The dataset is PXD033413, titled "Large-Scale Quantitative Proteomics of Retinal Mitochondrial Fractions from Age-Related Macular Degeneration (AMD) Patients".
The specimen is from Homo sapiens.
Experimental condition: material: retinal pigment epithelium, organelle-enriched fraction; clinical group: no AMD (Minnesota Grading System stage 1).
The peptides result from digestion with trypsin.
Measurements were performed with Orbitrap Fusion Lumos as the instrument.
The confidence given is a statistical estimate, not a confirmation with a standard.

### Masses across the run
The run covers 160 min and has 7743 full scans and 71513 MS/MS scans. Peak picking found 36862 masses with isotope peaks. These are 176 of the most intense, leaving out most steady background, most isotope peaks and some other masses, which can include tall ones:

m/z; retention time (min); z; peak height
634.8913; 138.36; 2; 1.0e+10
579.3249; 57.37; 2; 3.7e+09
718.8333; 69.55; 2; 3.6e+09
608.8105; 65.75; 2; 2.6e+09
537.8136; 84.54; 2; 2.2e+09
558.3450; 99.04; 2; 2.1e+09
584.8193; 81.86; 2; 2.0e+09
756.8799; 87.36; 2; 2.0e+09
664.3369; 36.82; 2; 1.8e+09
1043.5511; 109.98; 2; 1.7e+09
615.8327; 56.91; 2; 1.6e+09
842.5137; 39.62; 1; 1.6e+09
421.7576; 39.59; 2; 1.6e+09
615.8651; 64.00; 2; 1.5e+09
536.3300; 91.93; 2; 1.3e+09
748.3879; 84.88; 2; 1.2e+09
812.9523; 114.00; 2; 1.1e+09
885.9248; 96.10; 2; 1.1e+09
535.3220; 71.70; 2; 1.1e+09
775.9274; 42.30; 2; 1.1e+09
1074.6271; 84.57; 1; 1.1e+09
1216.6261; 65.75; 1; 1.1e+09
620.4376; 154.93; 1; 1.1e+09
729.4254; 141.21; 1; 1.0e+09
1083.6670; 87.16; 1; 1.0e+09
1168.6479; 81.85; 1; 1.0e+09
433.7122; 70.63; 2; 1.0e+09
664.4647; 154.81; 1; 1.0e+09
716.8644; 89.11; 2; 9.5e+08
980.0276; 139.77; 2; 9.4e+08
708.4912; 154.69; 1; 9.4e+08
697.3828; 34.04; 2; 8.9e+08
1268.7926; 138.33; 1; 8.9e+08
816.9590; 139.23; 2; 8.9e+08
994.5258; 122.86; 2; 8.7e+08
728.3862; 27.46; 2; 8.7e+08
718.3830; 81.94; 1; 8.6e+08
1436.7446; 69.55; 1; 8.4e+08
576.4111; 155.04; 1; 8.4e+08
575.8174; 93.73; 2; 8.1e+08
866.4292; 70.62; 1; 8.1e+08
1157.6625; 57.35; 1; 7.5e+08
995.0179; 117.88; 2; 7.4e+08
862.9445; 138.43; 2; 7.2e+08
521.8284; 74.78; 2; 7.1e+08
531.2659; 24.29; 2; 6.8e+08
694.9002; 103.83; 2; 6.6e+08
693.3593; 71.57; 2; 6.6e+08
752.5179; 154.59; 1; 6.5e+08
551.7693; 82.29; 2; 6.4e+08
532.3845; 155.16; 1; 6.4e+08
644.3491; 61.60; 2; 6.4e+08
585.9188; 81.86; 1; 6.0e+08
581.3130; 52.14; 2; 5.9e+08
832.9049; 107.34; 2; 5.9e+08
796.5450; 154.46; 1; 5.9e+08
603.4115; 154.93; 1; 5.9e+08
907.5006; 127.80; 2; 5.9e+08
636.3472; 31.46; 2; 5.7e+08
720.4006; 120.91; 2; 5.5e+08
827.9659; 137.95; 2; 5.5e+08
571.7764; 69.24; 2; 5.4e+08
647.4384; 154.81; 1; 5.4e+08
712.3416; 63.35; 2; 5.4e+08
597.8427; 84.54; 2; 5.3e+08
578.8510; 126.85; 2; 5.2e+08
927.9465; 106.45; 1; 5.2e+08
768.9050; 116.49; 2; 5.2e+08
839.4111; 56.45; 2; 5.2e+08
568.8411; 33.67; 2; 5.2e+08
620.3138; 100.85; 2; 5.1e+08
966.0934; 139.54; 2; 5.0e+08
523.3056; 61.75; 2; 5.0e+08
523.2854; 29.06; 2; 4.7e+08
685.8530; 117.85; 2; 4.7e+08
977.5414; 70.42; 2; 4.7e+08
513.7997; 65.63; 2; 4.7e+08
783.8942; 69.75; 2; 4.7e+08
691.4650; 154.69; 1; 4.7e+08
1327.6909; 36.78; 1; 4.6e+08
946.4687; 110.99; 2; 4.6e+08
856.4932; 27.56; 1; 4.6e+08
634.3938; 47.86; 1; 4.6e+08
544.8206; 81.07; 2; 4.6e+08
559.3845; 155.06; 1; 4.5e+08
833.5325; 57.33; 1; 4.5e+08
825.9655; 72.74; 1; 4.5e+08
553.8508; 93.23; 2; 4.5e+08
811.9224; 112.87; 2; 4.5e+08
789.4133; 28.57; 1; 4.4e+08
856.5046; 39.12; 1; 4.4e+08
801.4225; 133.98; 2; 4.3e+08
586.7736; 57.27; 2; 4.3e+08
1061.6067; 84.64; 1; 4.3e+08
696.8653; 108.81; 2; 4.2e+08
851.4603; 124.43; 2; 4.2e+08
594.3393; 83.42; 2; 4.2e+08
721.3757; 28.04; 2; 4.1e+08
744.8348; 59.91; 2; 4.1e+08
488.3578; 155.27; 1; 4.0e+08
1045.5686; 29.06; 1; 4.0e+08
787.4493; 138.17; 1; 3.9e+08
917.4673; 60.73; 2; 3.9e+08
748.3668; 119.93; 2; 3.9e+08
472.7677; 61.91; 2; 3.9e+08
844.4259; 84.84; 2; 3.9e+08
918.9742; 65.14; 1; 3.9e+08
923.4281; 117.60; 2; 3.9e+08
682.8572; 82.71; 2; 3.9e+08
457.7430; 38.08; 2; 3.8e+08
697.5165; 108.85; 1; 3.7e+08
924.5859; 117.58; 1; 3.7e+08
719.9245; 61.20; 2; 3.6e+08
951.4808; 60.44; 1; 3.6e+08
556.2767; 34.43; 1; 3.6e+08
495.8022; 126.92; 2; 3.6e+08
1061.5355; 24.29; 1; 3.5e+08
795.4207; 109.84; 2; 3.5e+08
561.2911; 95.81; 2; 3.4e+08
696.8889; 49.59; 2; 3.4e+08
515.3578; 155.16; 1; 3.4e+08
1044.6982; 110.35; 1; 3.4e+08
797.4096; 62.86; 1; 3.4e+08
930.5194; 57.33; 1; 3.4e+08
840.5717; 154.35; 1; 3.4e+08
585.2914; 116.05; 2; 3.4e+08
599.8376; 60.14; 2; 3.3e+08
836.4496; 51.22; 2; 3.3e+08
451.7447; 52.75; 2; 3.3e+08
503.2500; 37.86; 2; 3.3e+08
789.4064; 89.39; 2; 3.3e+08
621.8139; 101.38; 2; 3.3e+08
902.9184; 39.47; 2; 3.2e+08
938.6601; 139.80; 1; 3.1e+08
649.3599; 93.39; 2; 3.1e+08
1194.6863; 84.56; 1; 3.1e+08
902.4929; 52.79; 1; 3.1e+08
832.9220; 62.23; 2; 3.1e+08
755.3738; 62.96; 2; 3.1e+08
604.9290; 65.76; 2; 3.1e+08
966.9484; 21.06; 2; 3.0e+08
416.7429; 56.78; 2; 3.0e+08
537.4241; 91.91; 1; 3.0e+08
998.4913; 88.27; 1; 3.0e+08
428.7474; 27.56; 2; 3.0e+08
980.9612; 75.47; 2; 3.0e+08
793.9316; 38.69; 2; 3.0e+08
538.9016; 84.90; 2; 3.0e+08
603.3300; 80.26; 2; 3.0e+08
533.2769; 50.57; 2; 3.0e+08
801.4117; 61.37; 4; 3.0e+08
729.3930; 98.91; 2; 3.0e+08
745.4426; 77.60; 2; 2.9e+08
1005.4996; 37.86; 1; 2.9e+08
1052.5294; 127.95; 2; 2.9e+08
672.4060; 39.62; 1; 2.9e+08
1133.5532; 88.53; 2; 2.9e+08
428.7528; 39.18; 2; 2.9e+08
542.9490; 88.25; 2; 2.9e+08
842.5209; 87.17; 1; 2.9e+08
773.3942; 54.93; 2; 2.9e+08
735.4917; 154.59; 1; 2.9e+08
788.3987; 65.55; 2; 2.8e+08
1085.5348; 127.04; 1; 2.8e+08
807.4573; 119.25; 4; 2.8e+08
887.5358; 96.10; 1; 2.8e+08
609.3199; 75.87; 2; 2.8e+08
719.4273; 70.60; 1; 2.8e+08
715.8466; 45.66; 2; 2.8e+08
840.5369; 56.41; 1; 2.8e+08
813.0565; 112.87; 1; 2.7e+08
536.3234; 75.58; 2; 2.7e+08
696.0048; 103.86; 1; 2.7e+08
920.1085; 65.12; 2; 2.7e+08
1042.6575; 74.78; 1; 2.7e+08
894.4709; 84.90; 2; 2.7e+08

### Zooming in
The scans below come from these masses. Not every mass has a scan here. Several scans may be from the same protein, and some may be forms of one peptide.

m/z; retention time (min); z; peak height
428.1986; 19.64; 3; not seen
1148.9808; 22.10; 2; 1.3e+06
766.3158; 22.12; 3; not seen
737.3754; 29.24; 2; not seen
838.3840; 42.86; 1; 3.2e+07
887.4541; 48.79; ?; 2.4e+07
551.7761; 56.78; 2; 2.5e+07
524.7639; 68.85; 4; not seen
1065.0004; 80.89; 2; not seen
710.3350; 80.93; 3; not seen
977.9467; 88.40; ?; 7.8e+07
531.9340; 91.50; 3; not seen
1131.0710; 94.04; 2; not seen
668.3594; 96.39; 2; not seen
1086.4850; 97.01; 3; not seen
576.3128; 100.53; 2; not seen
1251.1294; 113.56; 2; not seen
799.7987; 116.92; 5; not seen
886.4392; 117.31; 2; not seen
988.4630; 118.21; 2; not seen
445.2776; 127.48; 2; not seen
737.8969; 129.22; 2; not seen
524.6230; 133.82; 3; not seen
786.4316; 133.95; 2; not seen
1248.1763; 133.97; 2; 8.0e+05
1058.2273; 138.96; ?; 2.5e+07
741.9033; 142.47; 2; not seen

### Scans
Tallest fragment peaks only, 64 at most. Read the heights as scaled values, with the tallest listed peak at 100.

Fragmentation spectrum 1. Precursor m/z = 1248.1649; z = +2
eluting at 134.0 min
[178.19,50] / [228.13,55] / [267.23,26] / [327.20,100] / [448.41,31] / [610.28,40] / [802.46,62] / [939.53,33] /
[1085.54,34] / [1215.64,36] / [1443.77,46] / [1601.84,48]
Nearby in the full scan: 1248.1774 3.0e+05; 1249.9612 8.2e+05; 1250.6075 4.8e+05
Fragment assignments:
228.13,b_2+
327.20,b_3+
802.46,y_8+
939.53,y_9+
1215.64,y_11+
1443.77,y_13+
Matches:
* VQVVPESDVVEVYLHPGAVVFGR [good, 90%]
Source protein: Mitochondrial inner membrane m-AAA protease component paraplegin (SPG7, Q9UQ90)

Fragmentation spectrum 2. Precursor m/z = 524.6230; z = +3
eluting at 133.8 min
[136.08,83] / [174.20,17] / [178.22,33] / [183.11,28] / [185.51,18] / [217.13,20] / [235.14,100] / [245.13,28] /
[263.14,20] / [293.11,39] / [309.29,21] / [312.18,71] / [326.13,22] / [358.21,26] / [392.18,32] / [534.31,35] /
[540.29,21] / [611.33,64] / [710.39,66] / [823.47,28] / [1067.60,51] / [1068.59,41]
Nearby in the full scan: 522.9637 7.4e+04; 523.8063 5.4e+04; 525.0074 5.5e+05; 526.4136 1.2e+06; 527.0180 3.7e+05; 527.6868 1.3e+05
Fragment assignments:
136.08,imm. Y
235.14,a_2+
245.13,b_2-H2O+
263.14,b_2+
293.11,internal YE
312.18,y_2+
358.21,internal LPF
392.18,b_3+
534.31,y_9++
540.29,y_4+
611.33,y_5+
710.39,y_6+
823.47,y_7+
1067.60,y_9+
Matches:
* VYELPFLVALDHR [firm, 99%]
Source protein: Diacylglycerol lipase-beta (DAGLB, Q8NCG7)

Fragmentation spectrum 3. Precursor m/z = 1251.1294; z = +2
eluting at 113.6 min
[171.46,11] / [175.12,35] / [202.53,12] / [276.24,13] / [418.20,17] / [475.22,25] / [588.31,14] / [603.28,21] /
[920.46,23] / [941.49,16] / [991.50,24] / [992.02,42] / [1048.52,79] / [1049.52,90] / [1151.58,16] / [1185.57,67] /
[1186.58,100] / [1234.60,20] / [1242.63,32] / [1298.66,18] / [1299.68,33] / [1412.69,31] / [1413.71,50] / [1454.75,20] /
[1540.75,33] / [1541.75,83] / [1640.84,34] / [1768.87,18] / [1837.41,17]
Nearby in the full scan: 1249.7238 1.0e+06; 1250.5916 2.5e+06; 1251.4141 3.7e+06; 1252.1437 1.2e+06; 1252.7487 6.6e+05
Fragment assignments:
175.12,y_1+
418.20,y_4+
475.22,y_5+
588.31,y_6+
603.28,b_6-H2O+
920.46,y_9+
991.50,y_10+
1048.52,y_11+
1049.52,y_11+ 13C
1185.57,y_12+
1186.58,b_11-NH3+
1298.66,y_13+
1412.69,y_14+
1540.75,y_15+
Matches:
* LSFGDTLQVQNIHGAFNALGGADR [good, 90%]
Source protein: Endoplasmic reticulum-Golgi intermediate compartment protein 1 (ERGIC1, Q969X5)

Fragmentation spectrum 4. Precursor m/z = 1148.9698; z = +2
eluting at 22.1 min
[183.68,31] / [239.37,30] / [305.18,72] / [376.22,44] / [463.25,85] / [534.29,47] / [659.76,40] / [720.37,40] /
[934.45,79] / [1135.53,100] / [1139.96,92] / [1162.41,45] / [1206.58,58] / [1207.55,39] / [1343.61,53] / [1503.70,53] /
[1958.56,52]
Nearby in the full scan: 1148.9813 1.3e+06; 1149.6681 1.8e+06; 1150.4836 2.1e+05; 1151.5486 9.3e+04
Fragment assignments:
305.18,y_3+
376.22,y_4+
463.25,y_5+
534.29,y_6+
934.45,y_10+
1135.53,y_12+
1139.96,parent-H2O++
1162.41,b_10+
1206.58,y_13+
1343.61,y_14+
Matches:
* EDAGEYEC(+57.02)HASNSQGQASASAK [good, 90%]
Source protein: Insulin-like growth factor-binding protein 7 (IGFBP7, Q16270)

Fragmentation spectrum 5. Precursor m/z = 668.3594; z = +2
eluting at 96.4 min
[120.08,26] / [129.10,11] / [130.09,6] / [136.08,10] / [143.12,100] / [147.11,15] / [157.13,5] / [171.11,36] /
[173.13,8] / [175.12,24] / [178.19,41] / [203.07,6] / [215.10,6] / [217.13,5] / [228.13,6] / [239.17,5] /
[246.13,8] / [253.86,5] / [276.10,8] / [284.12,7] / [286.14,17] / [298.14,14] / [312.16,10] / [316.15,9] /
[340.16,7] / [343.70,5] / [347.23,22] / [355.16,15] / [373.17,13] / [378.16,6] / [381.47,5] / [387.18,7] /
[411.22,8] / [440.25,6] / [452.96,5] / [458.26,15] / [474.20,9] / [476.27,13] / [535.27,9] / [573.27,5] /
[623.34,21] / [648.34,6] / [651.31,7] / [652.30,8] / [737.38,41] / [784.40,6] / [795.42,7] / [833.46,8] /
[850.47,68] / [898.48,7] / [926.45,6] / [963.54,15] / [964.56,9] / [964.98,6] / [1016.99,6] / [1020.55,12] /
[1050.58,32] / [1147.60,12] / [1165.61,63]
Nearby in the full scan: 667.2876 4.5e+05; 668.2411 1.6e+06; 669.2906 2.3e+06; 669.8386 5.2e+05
Fragment assignments:
120.08,imm. F
129.10,y_1-H2O+
130.09,y_1-NH3+
143.12,a_2+
147.11,y_1+
171.11,b_2+
203.07,internal DS
215.10,internal VD
228.13,internal LN
286.14,b_3+
298.14,internal DSL-H2O
316.15,internal DSL
347.23,y_3+
355.16,b_4-H2O+
373.17,b_4+
378.16,internal FET
458.26,y_4-H2O+
476.27,y_4+
623.34,y_5+
737.38,y_6+
850.47,y_7+
1050.58,y_9+
1147.60,y_10-H2O+
1165.61,y_10+
Matches:
* AVDSLLNFETVK [firm, 99%]
Source protein: ATP-binding cassette sub-family B member 6 (ABCB6, Q9NP58)

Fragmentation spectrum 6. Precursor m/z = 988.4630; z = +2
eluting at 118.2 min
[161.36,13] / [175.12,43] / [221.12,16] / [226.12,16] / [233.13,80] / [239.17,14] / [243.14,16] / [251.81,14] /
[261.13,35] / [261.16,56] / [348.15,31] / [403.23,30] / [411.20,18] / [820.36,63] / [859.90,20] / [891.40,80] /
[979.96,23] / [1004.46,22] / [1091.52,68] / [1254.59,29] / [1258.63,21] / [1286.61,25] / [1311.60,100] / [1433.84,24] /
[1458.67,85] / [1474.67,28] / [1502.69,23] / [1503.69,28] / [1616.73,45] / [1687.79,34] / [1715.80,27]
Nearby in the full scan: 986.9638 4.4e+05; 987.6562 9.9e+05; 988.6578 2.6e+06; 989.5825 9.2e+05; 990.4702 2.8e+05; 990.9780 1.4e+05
Fragment assignments:
175.12,y_1+
348.15,internal SPY
403.23,y_3+
820.36,y_7+
859.90,y_15++
891.40,y_8+
979.96,parent-NH3++
1091.52,y_10+
1254.59,y_11+
1311.60,y_12+
1458.67,b_14+
Matches:
* GISPYFGYSIAGNMDLDR [firm, 99%]
Source protein: Integrin alpha-6 (ITGA6, P23229)

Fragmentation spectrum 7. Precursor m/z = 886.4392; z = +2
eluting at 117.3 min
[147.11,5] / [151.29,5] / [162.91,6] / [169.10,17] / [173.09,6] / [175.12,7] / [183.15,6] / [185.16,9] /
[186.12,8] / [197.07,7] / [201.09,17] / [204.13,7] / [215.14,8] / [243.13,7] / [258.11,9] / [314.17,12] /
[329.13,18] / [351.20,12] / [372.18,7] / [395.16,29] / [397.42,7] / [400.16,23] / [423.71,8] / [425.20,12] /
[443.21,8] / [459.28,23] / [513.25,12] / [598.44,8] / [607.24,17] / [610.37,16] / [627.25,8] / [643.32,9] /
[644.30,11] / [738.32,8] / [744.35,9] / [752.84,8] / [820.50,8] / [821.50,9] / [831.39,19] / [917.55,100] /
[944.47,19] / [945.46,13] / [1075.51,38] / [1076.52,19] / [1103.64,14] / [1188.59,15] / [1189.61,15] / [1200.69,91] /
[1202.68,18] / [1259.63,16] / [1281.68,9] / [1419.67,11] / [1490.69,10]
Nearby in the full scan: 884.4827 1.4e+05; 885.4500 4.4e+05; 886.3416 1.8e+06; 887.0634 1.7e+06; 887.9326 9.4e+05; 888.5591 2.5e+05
Fragment assignments:
147.11,y_1+
186.12,y_2-H2O+
204.13,y_2+
329.13,internal PAC(+57.02)
351.20,y_3+
400.16,internal APAC(+57.02)
513.25,b_5+
643.32,y_5+
744.35,y_6+
831.39,y_7+
944.47,y_8+
1075.51,y_9+
1188.59,y_10+
1259.63,y_11+
1419.67,y_12+
1490.69,y_13+
Matches:
* IAPAC(+57.02)AIMISTYEFGK [firm, 99%]
Source protein: Mitochondrial glutathione transporter SLC25A40 (SLC25A40, Q8TBP6)
Likely also present: ELAEQPWPPLPAGPLR/2 at m/z 885.98, with y_1+ 175.12, b_2+ 243.13, b_3+ 314.17, b_4+ 443.21, y_6+ 610.37, y_8+ 820.50, y_9+ 917.55, y_10+ 1103.64, y_11+ 1200.69

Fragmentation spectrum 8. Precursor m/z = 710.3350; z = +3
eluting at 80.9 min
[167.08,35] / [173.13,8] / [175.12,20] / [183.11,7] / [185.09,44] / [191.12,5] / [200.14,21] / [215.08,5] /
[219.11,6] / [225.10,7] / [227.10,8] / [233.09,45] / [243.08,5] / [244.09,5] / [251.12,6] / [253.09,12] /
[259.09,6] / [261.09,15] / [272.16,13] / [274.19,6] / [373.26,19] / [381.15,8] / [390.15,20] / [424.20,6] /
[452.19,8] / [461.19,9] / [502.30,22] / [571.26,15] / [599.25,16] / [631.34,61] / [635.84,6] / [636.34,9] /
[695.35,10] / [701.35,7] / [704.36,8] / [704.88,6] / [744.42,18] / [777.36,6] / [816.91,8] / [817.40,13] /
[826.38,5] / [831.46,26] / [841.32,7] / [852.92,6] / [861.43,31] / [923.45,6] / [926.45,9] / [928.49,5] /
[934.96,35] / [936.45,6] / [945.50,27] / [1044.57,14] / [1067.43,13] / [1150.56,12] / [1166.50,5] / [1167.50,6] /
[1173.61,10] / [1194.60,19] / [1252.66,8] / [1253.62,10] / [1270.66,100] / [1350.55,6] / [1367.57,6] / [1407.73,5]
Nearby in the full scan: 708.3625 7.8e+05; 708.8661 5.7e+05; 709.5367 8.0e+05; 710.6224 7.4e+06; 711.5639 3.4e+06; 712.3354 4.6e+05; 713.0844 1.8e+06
Fragment assignments:
175.12,y_1+
191.12,internal FA-CO
219.11,internal FA
225.10,internal DH-CO
227.10,internal PE
233.09,a_2+
243.08,b_2-H2O+
244.09,internal QD
253.09,internal DH
259.09,internal EE
261.09,b_2+
274.19,y_2+
373.26,y_3+
381.15,internal QDH
390.15,b_3-H2O+
452.19,internal AQDH
461.19,b_4-H2O+
502.30,y_4+
631.34,y_5+
635.84,y_11++
636.34,y_11++ 13C
695.35,y_12-H2O++
704.36,y_12++
744.42,y_6+
816.91,y_14-H2O++
817.40,y_14-NH3++
831.46,y_7+
841.32,b_7-H2O+
852.92,y_15-NH3++
861.43,y_15++
926.45,y_16-NH3++
934.96,y_16++
945.50,y_8+
1044.57,y_9+
1067.43,b_9-H2O+
1166.50,b_10-H2O+
1167.50,b_10-H2O+ 13C
1173.61,y_10+
1252.66,y_11-H2O+
1270.66,y_11+
1367.57,b_12-H2O+
1407.73,y_12+
Matches:
* EMFAQDHPEVNSLEEVVR [firm, 99%]
Source protein: NADP-dependent malic enzyme, mitochondrial (ME3, Q16798)

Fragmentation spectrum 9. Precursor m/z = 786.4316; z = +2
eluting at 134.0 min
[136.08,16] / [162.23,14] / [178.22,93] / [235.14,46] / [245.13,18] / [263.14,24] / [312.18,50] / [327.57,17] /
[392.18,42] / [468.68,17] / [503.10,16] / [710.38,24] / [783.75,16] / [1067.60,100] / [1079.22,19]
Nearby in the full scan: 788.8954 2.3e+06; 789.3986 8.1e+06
Same neutral mass as scan 2, in a different charge state and at about the same time. Shared peaks include scan 2's b_2+, b_3+, y_2+ and y_9+.
Fragment assignments:
136.08,imm. Y
235.14,a_2+
245.13,b_2-H2O+
263.14,b_2+
312.18,y_2+
392.18,b_3+
1067.60,y_9+
Matches:
* VYELPFLVALDHR [good, 90%]
Source protein: Diacylglycerol lipase-beta (DAGLB, Q8NCG7)

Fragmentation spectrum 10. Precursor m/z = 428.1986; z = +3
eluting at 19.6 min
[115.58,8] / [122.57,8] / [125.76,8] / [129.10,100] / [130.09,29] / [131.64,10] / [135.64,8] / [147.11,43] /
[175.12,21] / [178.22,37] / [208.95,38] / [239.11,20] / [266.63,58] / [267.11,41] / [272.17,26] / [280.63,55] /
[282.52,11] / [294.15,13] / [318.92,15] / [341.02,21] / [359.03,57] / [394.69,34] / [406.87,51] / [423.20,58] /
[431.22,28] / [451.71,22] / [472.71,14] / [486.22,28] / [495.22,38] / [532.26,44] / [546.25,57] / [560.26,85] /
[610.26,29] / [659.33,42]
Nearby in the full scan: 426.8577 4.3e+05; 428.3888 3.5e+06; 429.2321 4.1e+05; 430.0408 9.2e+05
Fragment assignments:
129.10,y_1-H2O+
130.09,y_1-NH3+
147.11,y_1+
239.11,a_2+
267.11,b_2+
280.63,b_5++
294.15,y_2+
394.69,b_7++
406.87,parent-CH4SO+++
423.20,b_4+
451.71,b_8++
486.22,b_9-H2O++
495.22,y_4+
532.26,a_5+
546.25,y_5-CH4SO+
560.26,b_5+
610.26,y_5+
659.33,y_6-CH4SO+
Matches:
* HEVGHIDNSM(+15.99)K [firm, 99%]
Source protein: Endoplasmic reticulum-Golgi intermediate compartment protein 1 (ERGIC1, Q969X5)

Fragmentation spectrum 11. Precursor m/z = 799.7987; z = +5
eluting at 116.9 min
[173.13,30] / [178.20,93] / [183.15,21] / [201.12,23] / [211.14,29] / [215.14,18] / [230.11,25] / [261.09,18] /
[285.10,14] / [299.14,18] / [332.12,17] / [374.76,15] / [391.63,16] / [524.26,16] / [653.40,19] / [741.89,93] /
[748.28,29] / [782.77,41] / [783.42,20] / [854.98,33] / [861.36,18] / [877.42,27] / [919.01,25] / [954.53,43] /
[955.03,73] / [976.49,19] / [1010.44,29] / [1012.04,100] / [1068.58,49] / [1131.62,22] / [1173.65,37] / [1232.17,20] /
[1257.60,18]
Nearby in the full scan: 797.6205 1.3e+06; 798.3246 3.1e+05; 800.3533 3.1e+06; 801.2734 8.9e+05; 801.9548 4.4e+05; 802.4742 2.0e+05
Fragment assignments:
173.13,internal SL-CO
183.15,internal PL-CO
201.12,internal SL
211.14,internal PL
215.14,internal IT
230.11,internal TQ
261.09,b_2+
741.89,y_12++
748.28,b_7+
782.77,y_20+++
854.98,y_14++
861.36,b_8+
919.01,y_15++
954.53,y_16++
955.03,y_16++ 13C
1012.04,y_17++
1068.58,y_18++
1173.65,y_20++
Matches:
* MEDGSLDITQSIEDDPLLDAQLLPHHSLQAHFRPR [good, 90%]
Source protein: Transmembrane protein 192 (TMEM192, Q8IY95)

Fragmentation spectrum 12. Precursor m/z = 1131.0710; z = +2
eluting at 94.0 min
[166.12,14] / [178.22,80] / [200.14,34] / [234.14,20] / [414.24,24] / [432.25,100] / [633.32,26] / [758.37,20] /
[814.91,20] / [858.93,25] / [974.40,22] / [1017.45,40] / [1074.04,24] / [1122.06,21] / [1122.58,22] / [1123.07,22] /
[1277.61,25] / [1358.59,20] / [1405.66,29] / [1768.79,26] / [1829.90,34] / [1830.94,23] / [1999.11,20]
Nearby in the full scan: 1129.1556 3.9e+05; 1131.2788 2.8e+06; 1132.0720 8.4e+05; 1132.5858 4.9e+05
Fragment assignments:
234.14,y_2+
414.24,y_4-H2O+
432.25,y_4+
633.32,y_6+
758.37,b_13++
814.91,b_14++
974.40,b_8+
1122.06,parent-H2O++
1829.90,b_16+
Matches:
* DMASFHERPIIFALSNPTSK [good, 90%]
Source protein: NADP-dependent malic enzyme, mitochondrial (ME3, Q16798)

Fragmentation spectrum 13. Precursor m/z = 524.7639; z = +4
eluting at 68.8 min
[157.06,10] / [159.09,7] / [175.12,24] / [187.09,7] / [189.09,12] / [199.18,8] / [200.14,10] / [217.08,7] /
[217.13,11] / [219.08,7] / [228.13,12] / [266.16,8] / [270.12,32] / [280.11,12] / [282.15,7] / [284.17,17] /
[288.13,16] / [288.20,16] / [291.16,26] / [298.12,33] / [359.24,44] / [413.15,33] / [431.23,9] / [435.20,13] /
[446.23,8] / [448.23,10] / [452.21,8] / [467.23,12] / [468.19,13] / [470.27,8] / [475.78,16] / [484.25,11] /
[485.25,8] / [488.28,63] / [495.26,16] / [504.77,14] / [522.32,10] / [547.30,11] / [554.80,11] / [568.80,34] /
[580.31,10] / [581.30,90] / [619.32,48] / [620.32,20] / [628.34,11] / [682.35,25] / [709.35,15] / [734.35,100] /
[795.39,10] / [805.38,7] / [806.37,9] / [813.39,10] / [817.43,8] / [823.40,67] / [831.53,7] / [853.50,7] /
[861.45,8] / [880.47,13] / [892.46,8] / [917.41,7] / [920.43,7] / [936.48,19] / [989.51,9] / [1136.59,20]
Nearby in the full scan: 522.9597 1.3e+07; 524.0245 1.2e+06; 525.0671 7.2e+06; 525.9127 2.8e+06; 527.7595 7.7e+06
Fragment assignments:
217.13,a_2+
266.16,y_2-H2O+
282.15,y_5-H2O++
284.17,y_2+
291.16,y_5++
435.20,internal PAEH
467.23,y_4-NH3+
484.25,y_4+
504.77,b_9++
568.80,b_11++
581.30,y_5+
682.35,y_6+
795.39,y_7-H2O+
813.39,y_7+
880.47,b_8+
1136.59,b_11+
Matches:
* FPSAQHLVQAGFMTPAEHK [good, 90%]
Source protein: Bestrophin-1 (BEST1, O76090)
Likely also present: EWDMEALR/2 at m/z 525.24, with y_1+ 175.12, y_2+ 288.20, y_3+ 359.24, y_4+ 488.28, y_5+ 619.32, y_6+ 734.35, y_7+ 920.43

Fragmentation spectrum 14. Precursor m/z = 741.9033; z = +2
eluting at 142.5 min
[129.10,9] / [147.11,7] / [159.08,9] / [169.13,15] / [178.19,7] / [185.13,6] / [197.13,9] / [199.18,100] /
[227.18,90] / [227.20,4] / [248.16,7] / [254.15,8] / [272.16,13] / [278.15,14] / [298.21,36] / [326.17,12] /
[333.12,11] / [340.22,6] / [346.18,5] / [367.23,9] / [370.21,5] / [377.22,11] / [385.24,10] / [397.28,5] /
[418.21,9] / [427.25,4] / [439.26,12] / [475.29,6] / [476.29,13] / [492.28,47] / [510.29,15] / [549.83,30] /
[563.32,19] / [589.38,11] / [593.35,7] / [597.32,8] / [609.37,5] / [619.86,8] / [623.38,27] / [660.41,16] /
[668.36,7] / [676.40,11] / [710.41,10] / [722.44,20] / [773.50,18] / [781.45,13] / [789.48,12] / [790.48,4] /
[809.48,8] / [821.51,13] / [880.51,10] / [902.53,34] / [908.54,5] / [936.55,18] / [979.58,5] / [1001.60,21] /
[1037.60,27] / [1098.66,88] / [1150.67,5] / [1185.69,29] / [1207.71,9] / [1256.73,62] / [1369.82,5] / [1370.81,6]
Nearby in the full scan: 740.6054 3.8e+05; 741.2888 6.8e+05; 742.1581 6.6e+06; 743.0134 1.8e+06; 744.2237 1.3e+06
Fragment assignments:
129.10,y_1-H2O+
147.11,y_1+
248.16,y_2+
333.12,b_4+
377.22,y_3-H2O+
492.28,y_4+
510.29,y_9-H2O++
563.32,y_5+
676.40,y_6+
789.48,y_7+
936.55,y_8+
1037.60,y_9+
1150.67,y_10+
1207.71,y_11+
Matches:
* SGMGLTFLLAPFTK [firm, 99%]
Source protein: Monocarboxylate transporter 5 (SLC16A4, O15374)
Likely also present: ILASPVELALVVMK/2 at m/z 741.95, with b_2+ 227.18, y_2+ 278.15, b_3+ 298.21, b_4+ 385.24, y_4+ 476.29, y_5+ 589.38, y_6+ 660.41, y_7+ 773.50, y_8+ 902.53, y_9+ 1001.60, y_10+ 1098.66, y_11+ 1185.69, y_12+ 1256.73

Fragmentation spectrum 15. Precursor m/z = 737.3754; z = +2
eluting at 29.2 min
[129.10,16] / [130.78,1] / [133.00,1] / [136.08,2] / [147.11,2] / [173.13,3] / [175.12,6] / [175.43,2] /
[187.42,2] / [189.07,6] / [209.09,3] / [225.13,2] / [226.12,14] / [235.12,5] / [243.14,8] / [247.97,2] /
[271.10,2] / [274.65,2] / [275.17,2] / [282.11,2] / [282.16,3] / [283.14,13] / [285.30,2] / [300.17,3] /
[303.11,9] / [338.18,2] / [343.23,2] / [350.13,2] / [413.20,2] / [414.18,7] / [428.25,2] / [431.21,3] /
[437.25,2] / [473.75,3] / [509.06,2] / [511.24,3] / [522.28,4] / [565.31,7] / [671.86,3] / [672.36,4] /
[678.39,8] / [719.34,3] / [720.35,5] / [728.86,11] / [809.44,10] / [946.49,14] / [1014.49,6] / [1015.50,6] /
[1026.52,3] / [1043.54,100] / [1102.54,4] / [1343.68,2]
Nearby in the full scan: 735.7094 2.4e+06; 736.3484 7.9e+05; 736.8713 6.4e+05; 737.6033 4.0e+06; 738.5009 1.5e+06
Fragment assignments:
136.08,imm. Y
175.12,y_1+
189.07,b_2+
235.12,internal PH
243.14,internal NK
300.17,internal GNK
303.11,b_3+
338.18,y_2+
413.20,b_4-H2O+
414.18,b_4-NH3+
431.21,b_4+
437.25,y_3+
473.75,y_7++
511.24,b_5-NH3+
522.28,y_8++
565.31,y_4+
671.86,y_11++
672.36,y_11++ 13C
678.39,y_5+
728.86,parent-NH3++
809.44,y_6+
946.49,y_7+
1026.52,y_8-NH3+
1043.54,y_8+
Matches:
* MGNKPHMIQVYR [firm, 99%]
Source protein: Endoplasmic reticulum transmembrane helix translocase (ATP13A1, Q9HD20)

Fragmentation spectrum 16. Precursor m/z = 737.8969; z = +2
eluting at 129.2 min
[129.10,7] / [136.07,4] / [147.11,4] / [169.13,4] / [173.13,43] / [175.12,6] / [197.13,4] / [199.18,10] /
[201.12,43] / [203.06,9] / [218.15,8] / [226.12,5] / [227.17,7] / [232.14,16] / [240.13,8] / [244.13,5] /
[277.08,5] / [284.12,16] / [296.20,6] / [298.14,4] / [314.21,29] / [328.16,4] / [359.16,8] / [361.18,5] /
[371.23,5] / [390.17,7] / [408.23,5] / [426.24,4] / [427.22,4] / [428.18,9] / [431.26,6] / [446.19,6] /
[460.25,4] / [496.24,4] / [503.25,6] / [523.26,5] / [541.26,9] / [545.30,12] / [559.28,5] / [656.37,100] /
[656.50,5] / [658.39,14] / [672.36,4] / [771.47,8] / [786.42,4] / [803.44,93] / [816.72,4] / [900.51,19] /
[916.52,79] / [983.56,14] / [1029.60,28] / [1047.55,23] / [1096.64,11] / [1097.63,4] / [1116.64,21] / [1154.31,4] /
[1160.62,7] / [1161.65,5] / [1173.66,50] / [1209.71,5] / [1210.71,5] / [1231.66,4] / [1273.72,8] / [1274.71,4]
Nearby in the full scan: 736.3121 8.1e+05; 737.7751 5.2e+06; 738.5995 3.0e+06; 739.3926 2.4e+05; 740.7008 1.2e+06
Fragment assignments:
169.13,internal PV-CO
173.13,internal SL-CO
175.12,y_1+
197.13,internal PV
199.18,internal LL-CO
201.12,internal SL
203.06,b_2+
226.12,internal SVG-H2O
227.17,internal LL
232.14,y_2+
244.13,internal SVG
284.12,b_3-H2O+
296.20,internal PVV
314.21,internal SLL
359.16,b_4+
361.18,y_3+
371.23,internal GSLL
428.18,b_5-H2O+
446.19,b_5+
460.25,y_4+
541.26,b_6-H2O+
559.28,b_6+
656.37,y_6+
672.36,b_7+
803.44,y_7+
916.52,y_8+
1029.60,y_9+
1116.64,y_10+
1173.66,y_11+
Matches:
* DSVGSLLFPVVEGR [firm, 99%]
Source protein: GPI ethanolamine phosphate transferase 2, catalytic subunit (PIGG, Q5H8A4)

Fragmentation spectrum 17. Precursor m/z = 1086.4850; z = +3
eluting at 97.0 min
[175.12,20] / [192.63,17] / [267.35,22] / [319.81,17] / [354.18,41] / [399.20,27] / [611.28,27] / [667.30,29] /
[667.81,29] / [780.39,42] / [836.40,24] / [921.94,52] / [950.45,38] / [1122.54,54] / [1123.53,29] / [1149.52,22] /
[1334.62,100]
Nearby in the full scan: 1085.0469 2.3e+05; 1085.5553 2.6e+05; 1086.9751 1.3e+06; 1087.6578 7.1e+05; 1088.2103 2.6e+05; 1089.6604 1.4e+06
Fragment assignments:
175.12,y_1+
354.18,internal PGAQ
399.20,b_5+
611.28,b_7+
667.30,y_5+
667.81,y_12++
780.39,y_6+
836.40,b_10+
1122.54,y_10+
1149.52,b_13+
1334.62,y_12+
Matches:
* LGGGNPDPGAQQGISSEGDADPDGGLDLEEFSR [good, 90%]
Source protein: Mitochondrial adenyl nucleotide antiporter SLC25A23 (SLC25A23, Q9BV35)

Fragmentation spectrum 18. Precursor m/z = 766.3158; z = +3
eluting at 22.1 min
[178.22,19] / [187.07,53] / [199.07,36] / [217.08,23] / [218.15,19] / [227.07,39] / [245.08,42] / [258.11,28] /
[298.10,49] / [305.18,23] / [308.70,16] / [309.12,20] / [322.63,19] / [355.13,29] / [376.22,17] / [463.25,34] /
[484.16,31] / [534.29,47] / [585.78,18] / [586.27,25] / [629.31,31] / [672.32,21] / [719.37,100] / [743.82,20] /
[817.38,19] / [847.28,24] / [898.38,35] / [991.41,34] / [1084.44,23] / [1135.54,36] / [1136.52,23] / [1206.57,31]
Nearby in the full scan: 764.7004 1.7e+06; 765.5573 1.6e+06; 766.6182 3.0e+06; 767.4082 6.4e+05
The same neutral mass as scan 4, in a different charge state and at about the same time. The peaks in common include scan 4's y_3+, y_4+, y_5+, y_6+, y_12+ and y_13+.
Fragment assignments:
187.07,internal DA
217.08,a_2+
218.15,y_2+
227.07,b_2-H2O+
245.08,b_2+
258.11,internal AGE
298.10,b_3-H2O+
305.18,y_3+
355.13,b_4-H2O+
376.22,y_4+
463.25,y_5+
484.16,b_5-H2O+
534.29,y_6+
672.32,y_14++
719.37,y_8+
743.82,y_15-NH3++
898.38,y_17++
991.41,y_19++
1084.44,y_21++
1135.54,y_12+
1206.57,y_13+
Matches:
* EDAGEYEC(+57.02)HASNSQGQASASAK [firm, 99%]
Source protein: Insulin-like growth factor-binding protein 7 (IGFBP7, Q16270)

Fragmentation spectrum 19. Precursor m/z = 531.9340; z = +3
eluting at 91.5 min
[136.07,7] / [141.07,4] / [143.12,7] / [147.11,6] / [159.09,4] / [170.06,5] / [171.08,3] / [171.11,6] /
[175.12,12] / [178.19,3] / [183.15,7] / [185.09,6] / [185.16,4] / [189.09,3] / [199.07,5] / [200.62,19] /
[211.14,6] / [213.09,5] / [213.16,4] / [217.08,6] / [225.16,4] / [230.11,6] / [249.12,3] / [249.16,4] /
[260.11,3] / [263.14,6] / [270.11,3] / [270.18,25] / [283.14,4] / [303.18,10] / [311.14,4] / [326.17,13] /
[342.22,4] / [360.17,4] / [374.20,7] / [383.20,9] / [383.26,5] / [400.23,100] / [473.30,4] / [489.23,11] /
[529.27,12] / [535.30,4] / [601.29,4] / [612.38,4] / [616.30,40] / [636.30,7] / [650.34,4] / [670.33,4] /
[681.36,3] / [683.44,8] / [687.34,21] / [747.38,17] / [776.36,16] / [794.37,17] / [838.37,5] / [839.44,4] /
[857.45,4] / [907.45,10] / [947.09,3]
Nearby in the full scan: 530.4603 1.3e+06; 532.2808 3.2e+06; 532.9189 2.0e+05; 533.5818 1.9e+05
Fragment assignments:
136.07,imm. Y
143.12,internal GL-CO
171.11,internal GL
175.12,y_1+
183.15,internal PI-CO
185.09,a_2+
189.09,internal SE-CO
199.07,internal SE-H2O
200.62,y_4++
211.14,internal PI
213.09,b_2+
217.08,internal SE
249.12,internal FT
303.18,y_3+
326.17,b_3+
383.20,y_4-NH3+
400.23,y_4+
489.23,b_4+
529.27,y_5+
616.30,y_6+
636.30,b_5+
687.34,y_7+
776.36,b_7-H2O+
794.37,b_7+
839.44,y_9-H2O+
857.45,y_9+
907.45,b_8+
Matches:
* DPIYFTGLASEPGAR [firm, 99%]
Source protein: Sortilin (SORT1, Q99523)

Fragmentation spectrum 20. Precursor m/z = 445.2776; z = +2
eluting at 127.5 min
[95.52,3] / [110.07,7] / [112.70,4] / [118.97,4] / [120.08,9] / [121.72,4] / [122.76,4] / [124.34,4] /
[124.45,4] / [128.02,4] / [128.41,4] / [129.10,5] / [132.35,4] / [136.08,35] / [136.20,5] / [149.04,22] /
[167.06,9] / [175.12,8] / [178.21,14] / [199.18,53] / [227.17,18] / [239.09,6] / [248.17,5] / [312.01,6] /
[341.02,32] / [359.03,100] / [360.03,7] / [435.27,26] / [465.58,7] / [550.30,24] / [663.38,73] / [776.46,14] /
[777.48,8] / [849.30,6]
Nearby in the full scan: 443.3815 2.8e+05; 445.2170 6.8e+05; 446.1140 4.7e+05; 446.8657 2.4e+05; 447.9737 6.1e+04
Fragment assignments:
120.08,imm. F
175.12,y_1+
199.18,a_2+
227.17,b_2+
435.27,y_3+
550.30,y_4+
663.38,y_5+
776.46,y_6+
Matches:
* LLLDLFR [firm, 99%]
Source protein: Spermatogenesis-defective protein 39 homolog (VIPAS39, Q9H9C1)

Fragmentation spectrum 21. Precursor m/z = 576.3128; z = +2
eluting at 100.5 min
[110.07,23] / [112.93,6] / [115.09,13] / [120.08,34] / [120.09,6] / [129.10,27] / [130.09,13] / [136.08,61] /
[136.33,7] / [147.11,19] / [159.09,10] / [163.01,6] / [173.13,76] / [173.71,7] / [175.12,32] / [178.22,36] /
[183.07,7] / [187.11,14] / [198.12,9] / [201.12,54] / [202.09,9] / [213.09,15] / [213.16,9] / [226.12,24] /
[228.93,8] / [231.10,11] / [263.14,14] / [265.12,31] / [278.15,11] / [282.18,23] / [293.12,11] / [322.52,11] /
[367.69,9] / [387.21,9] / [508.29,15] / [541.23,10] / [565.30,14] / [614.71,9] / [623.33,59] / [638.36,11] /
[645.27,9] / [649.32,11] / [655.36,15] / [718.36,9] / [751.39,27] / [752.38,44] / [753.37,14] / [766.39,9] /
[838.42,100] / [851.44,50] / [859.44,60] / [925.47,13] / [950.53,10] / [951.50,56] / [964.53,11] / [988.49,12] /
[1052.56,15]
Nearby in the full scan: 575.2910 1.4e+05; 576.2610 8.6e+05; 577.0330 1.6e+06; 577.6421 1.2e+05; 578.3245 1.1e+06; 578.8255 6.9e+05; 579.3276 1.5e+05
Fragment assignments:
136.08,imm. Y
159.09,imm. W
173.13,a_2+
175.12,y_1+
201.12,b_2+
367.69,y_5-NH3++
565.30,y_4+
751.39,y_5+
838.42,y_6+
951.50,y_7+
Matches:
* SLISWNYLR [firm, 99%]
Source protein: Microtubule-actin cross-linking factor 1, isoforms 1/2/3/4/5 (MACF1, Q9UPN3)
Likely also present: VSIVEPGFFR/2 at m/z 575.82, with b_2+ 187.11, y_5+ 623.33, y_6+ 752.38, y_7+ 851.44, y_8+ 964.53

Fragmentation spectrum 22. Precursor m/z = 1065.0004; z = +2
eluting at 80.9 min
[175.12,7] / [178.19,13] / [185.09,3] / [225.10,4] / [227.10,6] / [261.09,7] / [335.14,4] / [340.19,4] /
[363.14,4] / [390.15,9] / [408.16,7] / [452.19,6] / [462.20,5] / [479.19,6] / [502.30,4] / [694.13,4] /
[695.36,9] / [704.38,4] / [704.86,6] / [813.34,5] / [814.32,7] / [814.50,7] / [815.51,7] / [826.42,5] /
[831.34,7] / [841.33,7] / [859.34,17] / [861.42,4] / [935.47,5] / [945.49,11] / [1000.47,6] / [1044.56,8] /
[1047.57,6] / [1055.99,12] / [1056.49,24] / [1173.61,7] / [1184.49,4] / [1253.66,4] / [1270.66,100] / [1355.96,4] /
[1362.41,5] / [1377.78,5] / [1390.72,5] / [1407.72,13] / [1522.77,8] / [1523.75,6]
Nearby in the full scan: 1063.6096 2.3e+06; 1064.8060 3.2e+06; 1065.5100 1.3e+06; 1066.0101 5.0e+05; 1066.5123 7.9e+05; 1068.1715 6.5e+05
The same neutral mass as scan 8, in a different charge state and at about the same time. Recurring here: scan 8's y_1+, y_4+, y_8+, y_9+, y_10+, y_11+, y_12+ and y_15++.
Fragment assignments:
175.12,y_1+
227.10,internal PE
261.09,b_2+
390.15,b_3-H2O+
408.16,b_3+
452.19,internal AQDH
462.20,internal FAQD
479.19,b_4+
502.30,y_4+
695.36,y_12-H2O++
831.34,a_7+
841.33,b_7-H2O+
859.34,b_7+
861.42,y_15++
945.49,y_8+
1000.47,y_17++
1044.56,y_9+
1055.99,parent-H2O++
1056.49,parent-NH3++
1173.61,y_10+
1184.49,b_10+
1270.66,y_11+
1407.72,y_12+
Matches:
* EMFAQDHPEVNSLEEVVR [firm, 99%]
Source protein: NADP-dependent malic enzyme, mitochondrial (ME3, Q16798)

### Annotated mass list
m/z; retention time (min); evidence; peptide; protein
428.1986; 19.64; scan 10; HEVGHIDNSM(+15.99)K; ERGIC1
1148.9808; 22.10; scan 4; EDAGEYEC(+57.02)HASNSQGQASASAK; IGFBP7
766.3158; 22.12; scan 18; EDAGEYEC(+57.02)HASNSQGQASASAK; IGFBP7
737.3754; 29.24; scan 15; MGNKPHMIQVYR; ATP13A1
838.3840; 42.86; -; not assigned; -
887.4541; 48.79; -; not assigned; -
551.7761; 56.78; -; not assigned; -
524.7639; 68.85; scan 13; FPSAQHLVQAGFMTPAEHK; BEST1
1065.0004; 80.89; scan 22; EMFAQDHPEVNSLEEVVR; ME3
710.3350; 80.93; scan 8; EMFAQDHPEVNSLEEVVR; ME3
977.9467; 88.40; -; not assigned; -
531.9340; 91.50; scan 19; DPIYFTGLASEPGAR; SORT1
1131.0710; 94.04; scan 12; DMASFHERPIIFALSNPTSK; ME3
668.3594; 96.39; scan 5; AVDSLLNFETVK; ABCB6
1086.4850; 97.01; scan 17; LGGGNPDPGAQQGISSEGDADPDGGLDLEEFSR; SLC25A23
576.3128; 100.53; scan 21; SLISWNYLR; MACF1
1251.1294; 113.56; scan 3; LSFGDTLQVQNIHGAFNALGGADR; ERGIC1
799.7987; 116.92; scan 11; MEDGSLDITQSIEDDPLLDAQLLPHHSLQAHFRPR; TMEM192
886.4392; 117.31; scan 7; IAPAC(+57.02)AIMISTYEFGK; SLC25A40
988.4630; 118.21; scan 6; GISPYFGYSIAGNMDLDR; ITGA6
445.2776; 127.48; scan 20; LLLDLFR; VIPAS39
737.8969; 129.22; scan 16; DSVGSLLFPVVEGR; PIGG
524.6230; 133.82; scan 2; VYELPFLVALDHR; DAGLB
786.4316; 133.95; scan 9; VYELPFLVALDHR; DAGLB
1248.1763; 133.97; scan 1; VQVVPESDVVEVYLHPGAVVFGR; SPG7
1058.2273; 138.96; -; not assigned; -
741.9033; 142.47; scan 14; SGMGLTFLLAPFTK; SLC16A4

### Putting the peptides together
- Scans 3 and 10: 2 peptides of Endoplasmic reticulum-Golgi intermediate compartment protein 1 (ERGIC1, Q969X5). These scans cover residues 96-106 and 153-176 of its 290 residues.
- Scans 8, 12 and 22: 2 peptides of NADP-dependent malic enzyme, mitochondrial (ME3, Q16798). These scans cover residues 387-404 and 428-447 of its 604 residues.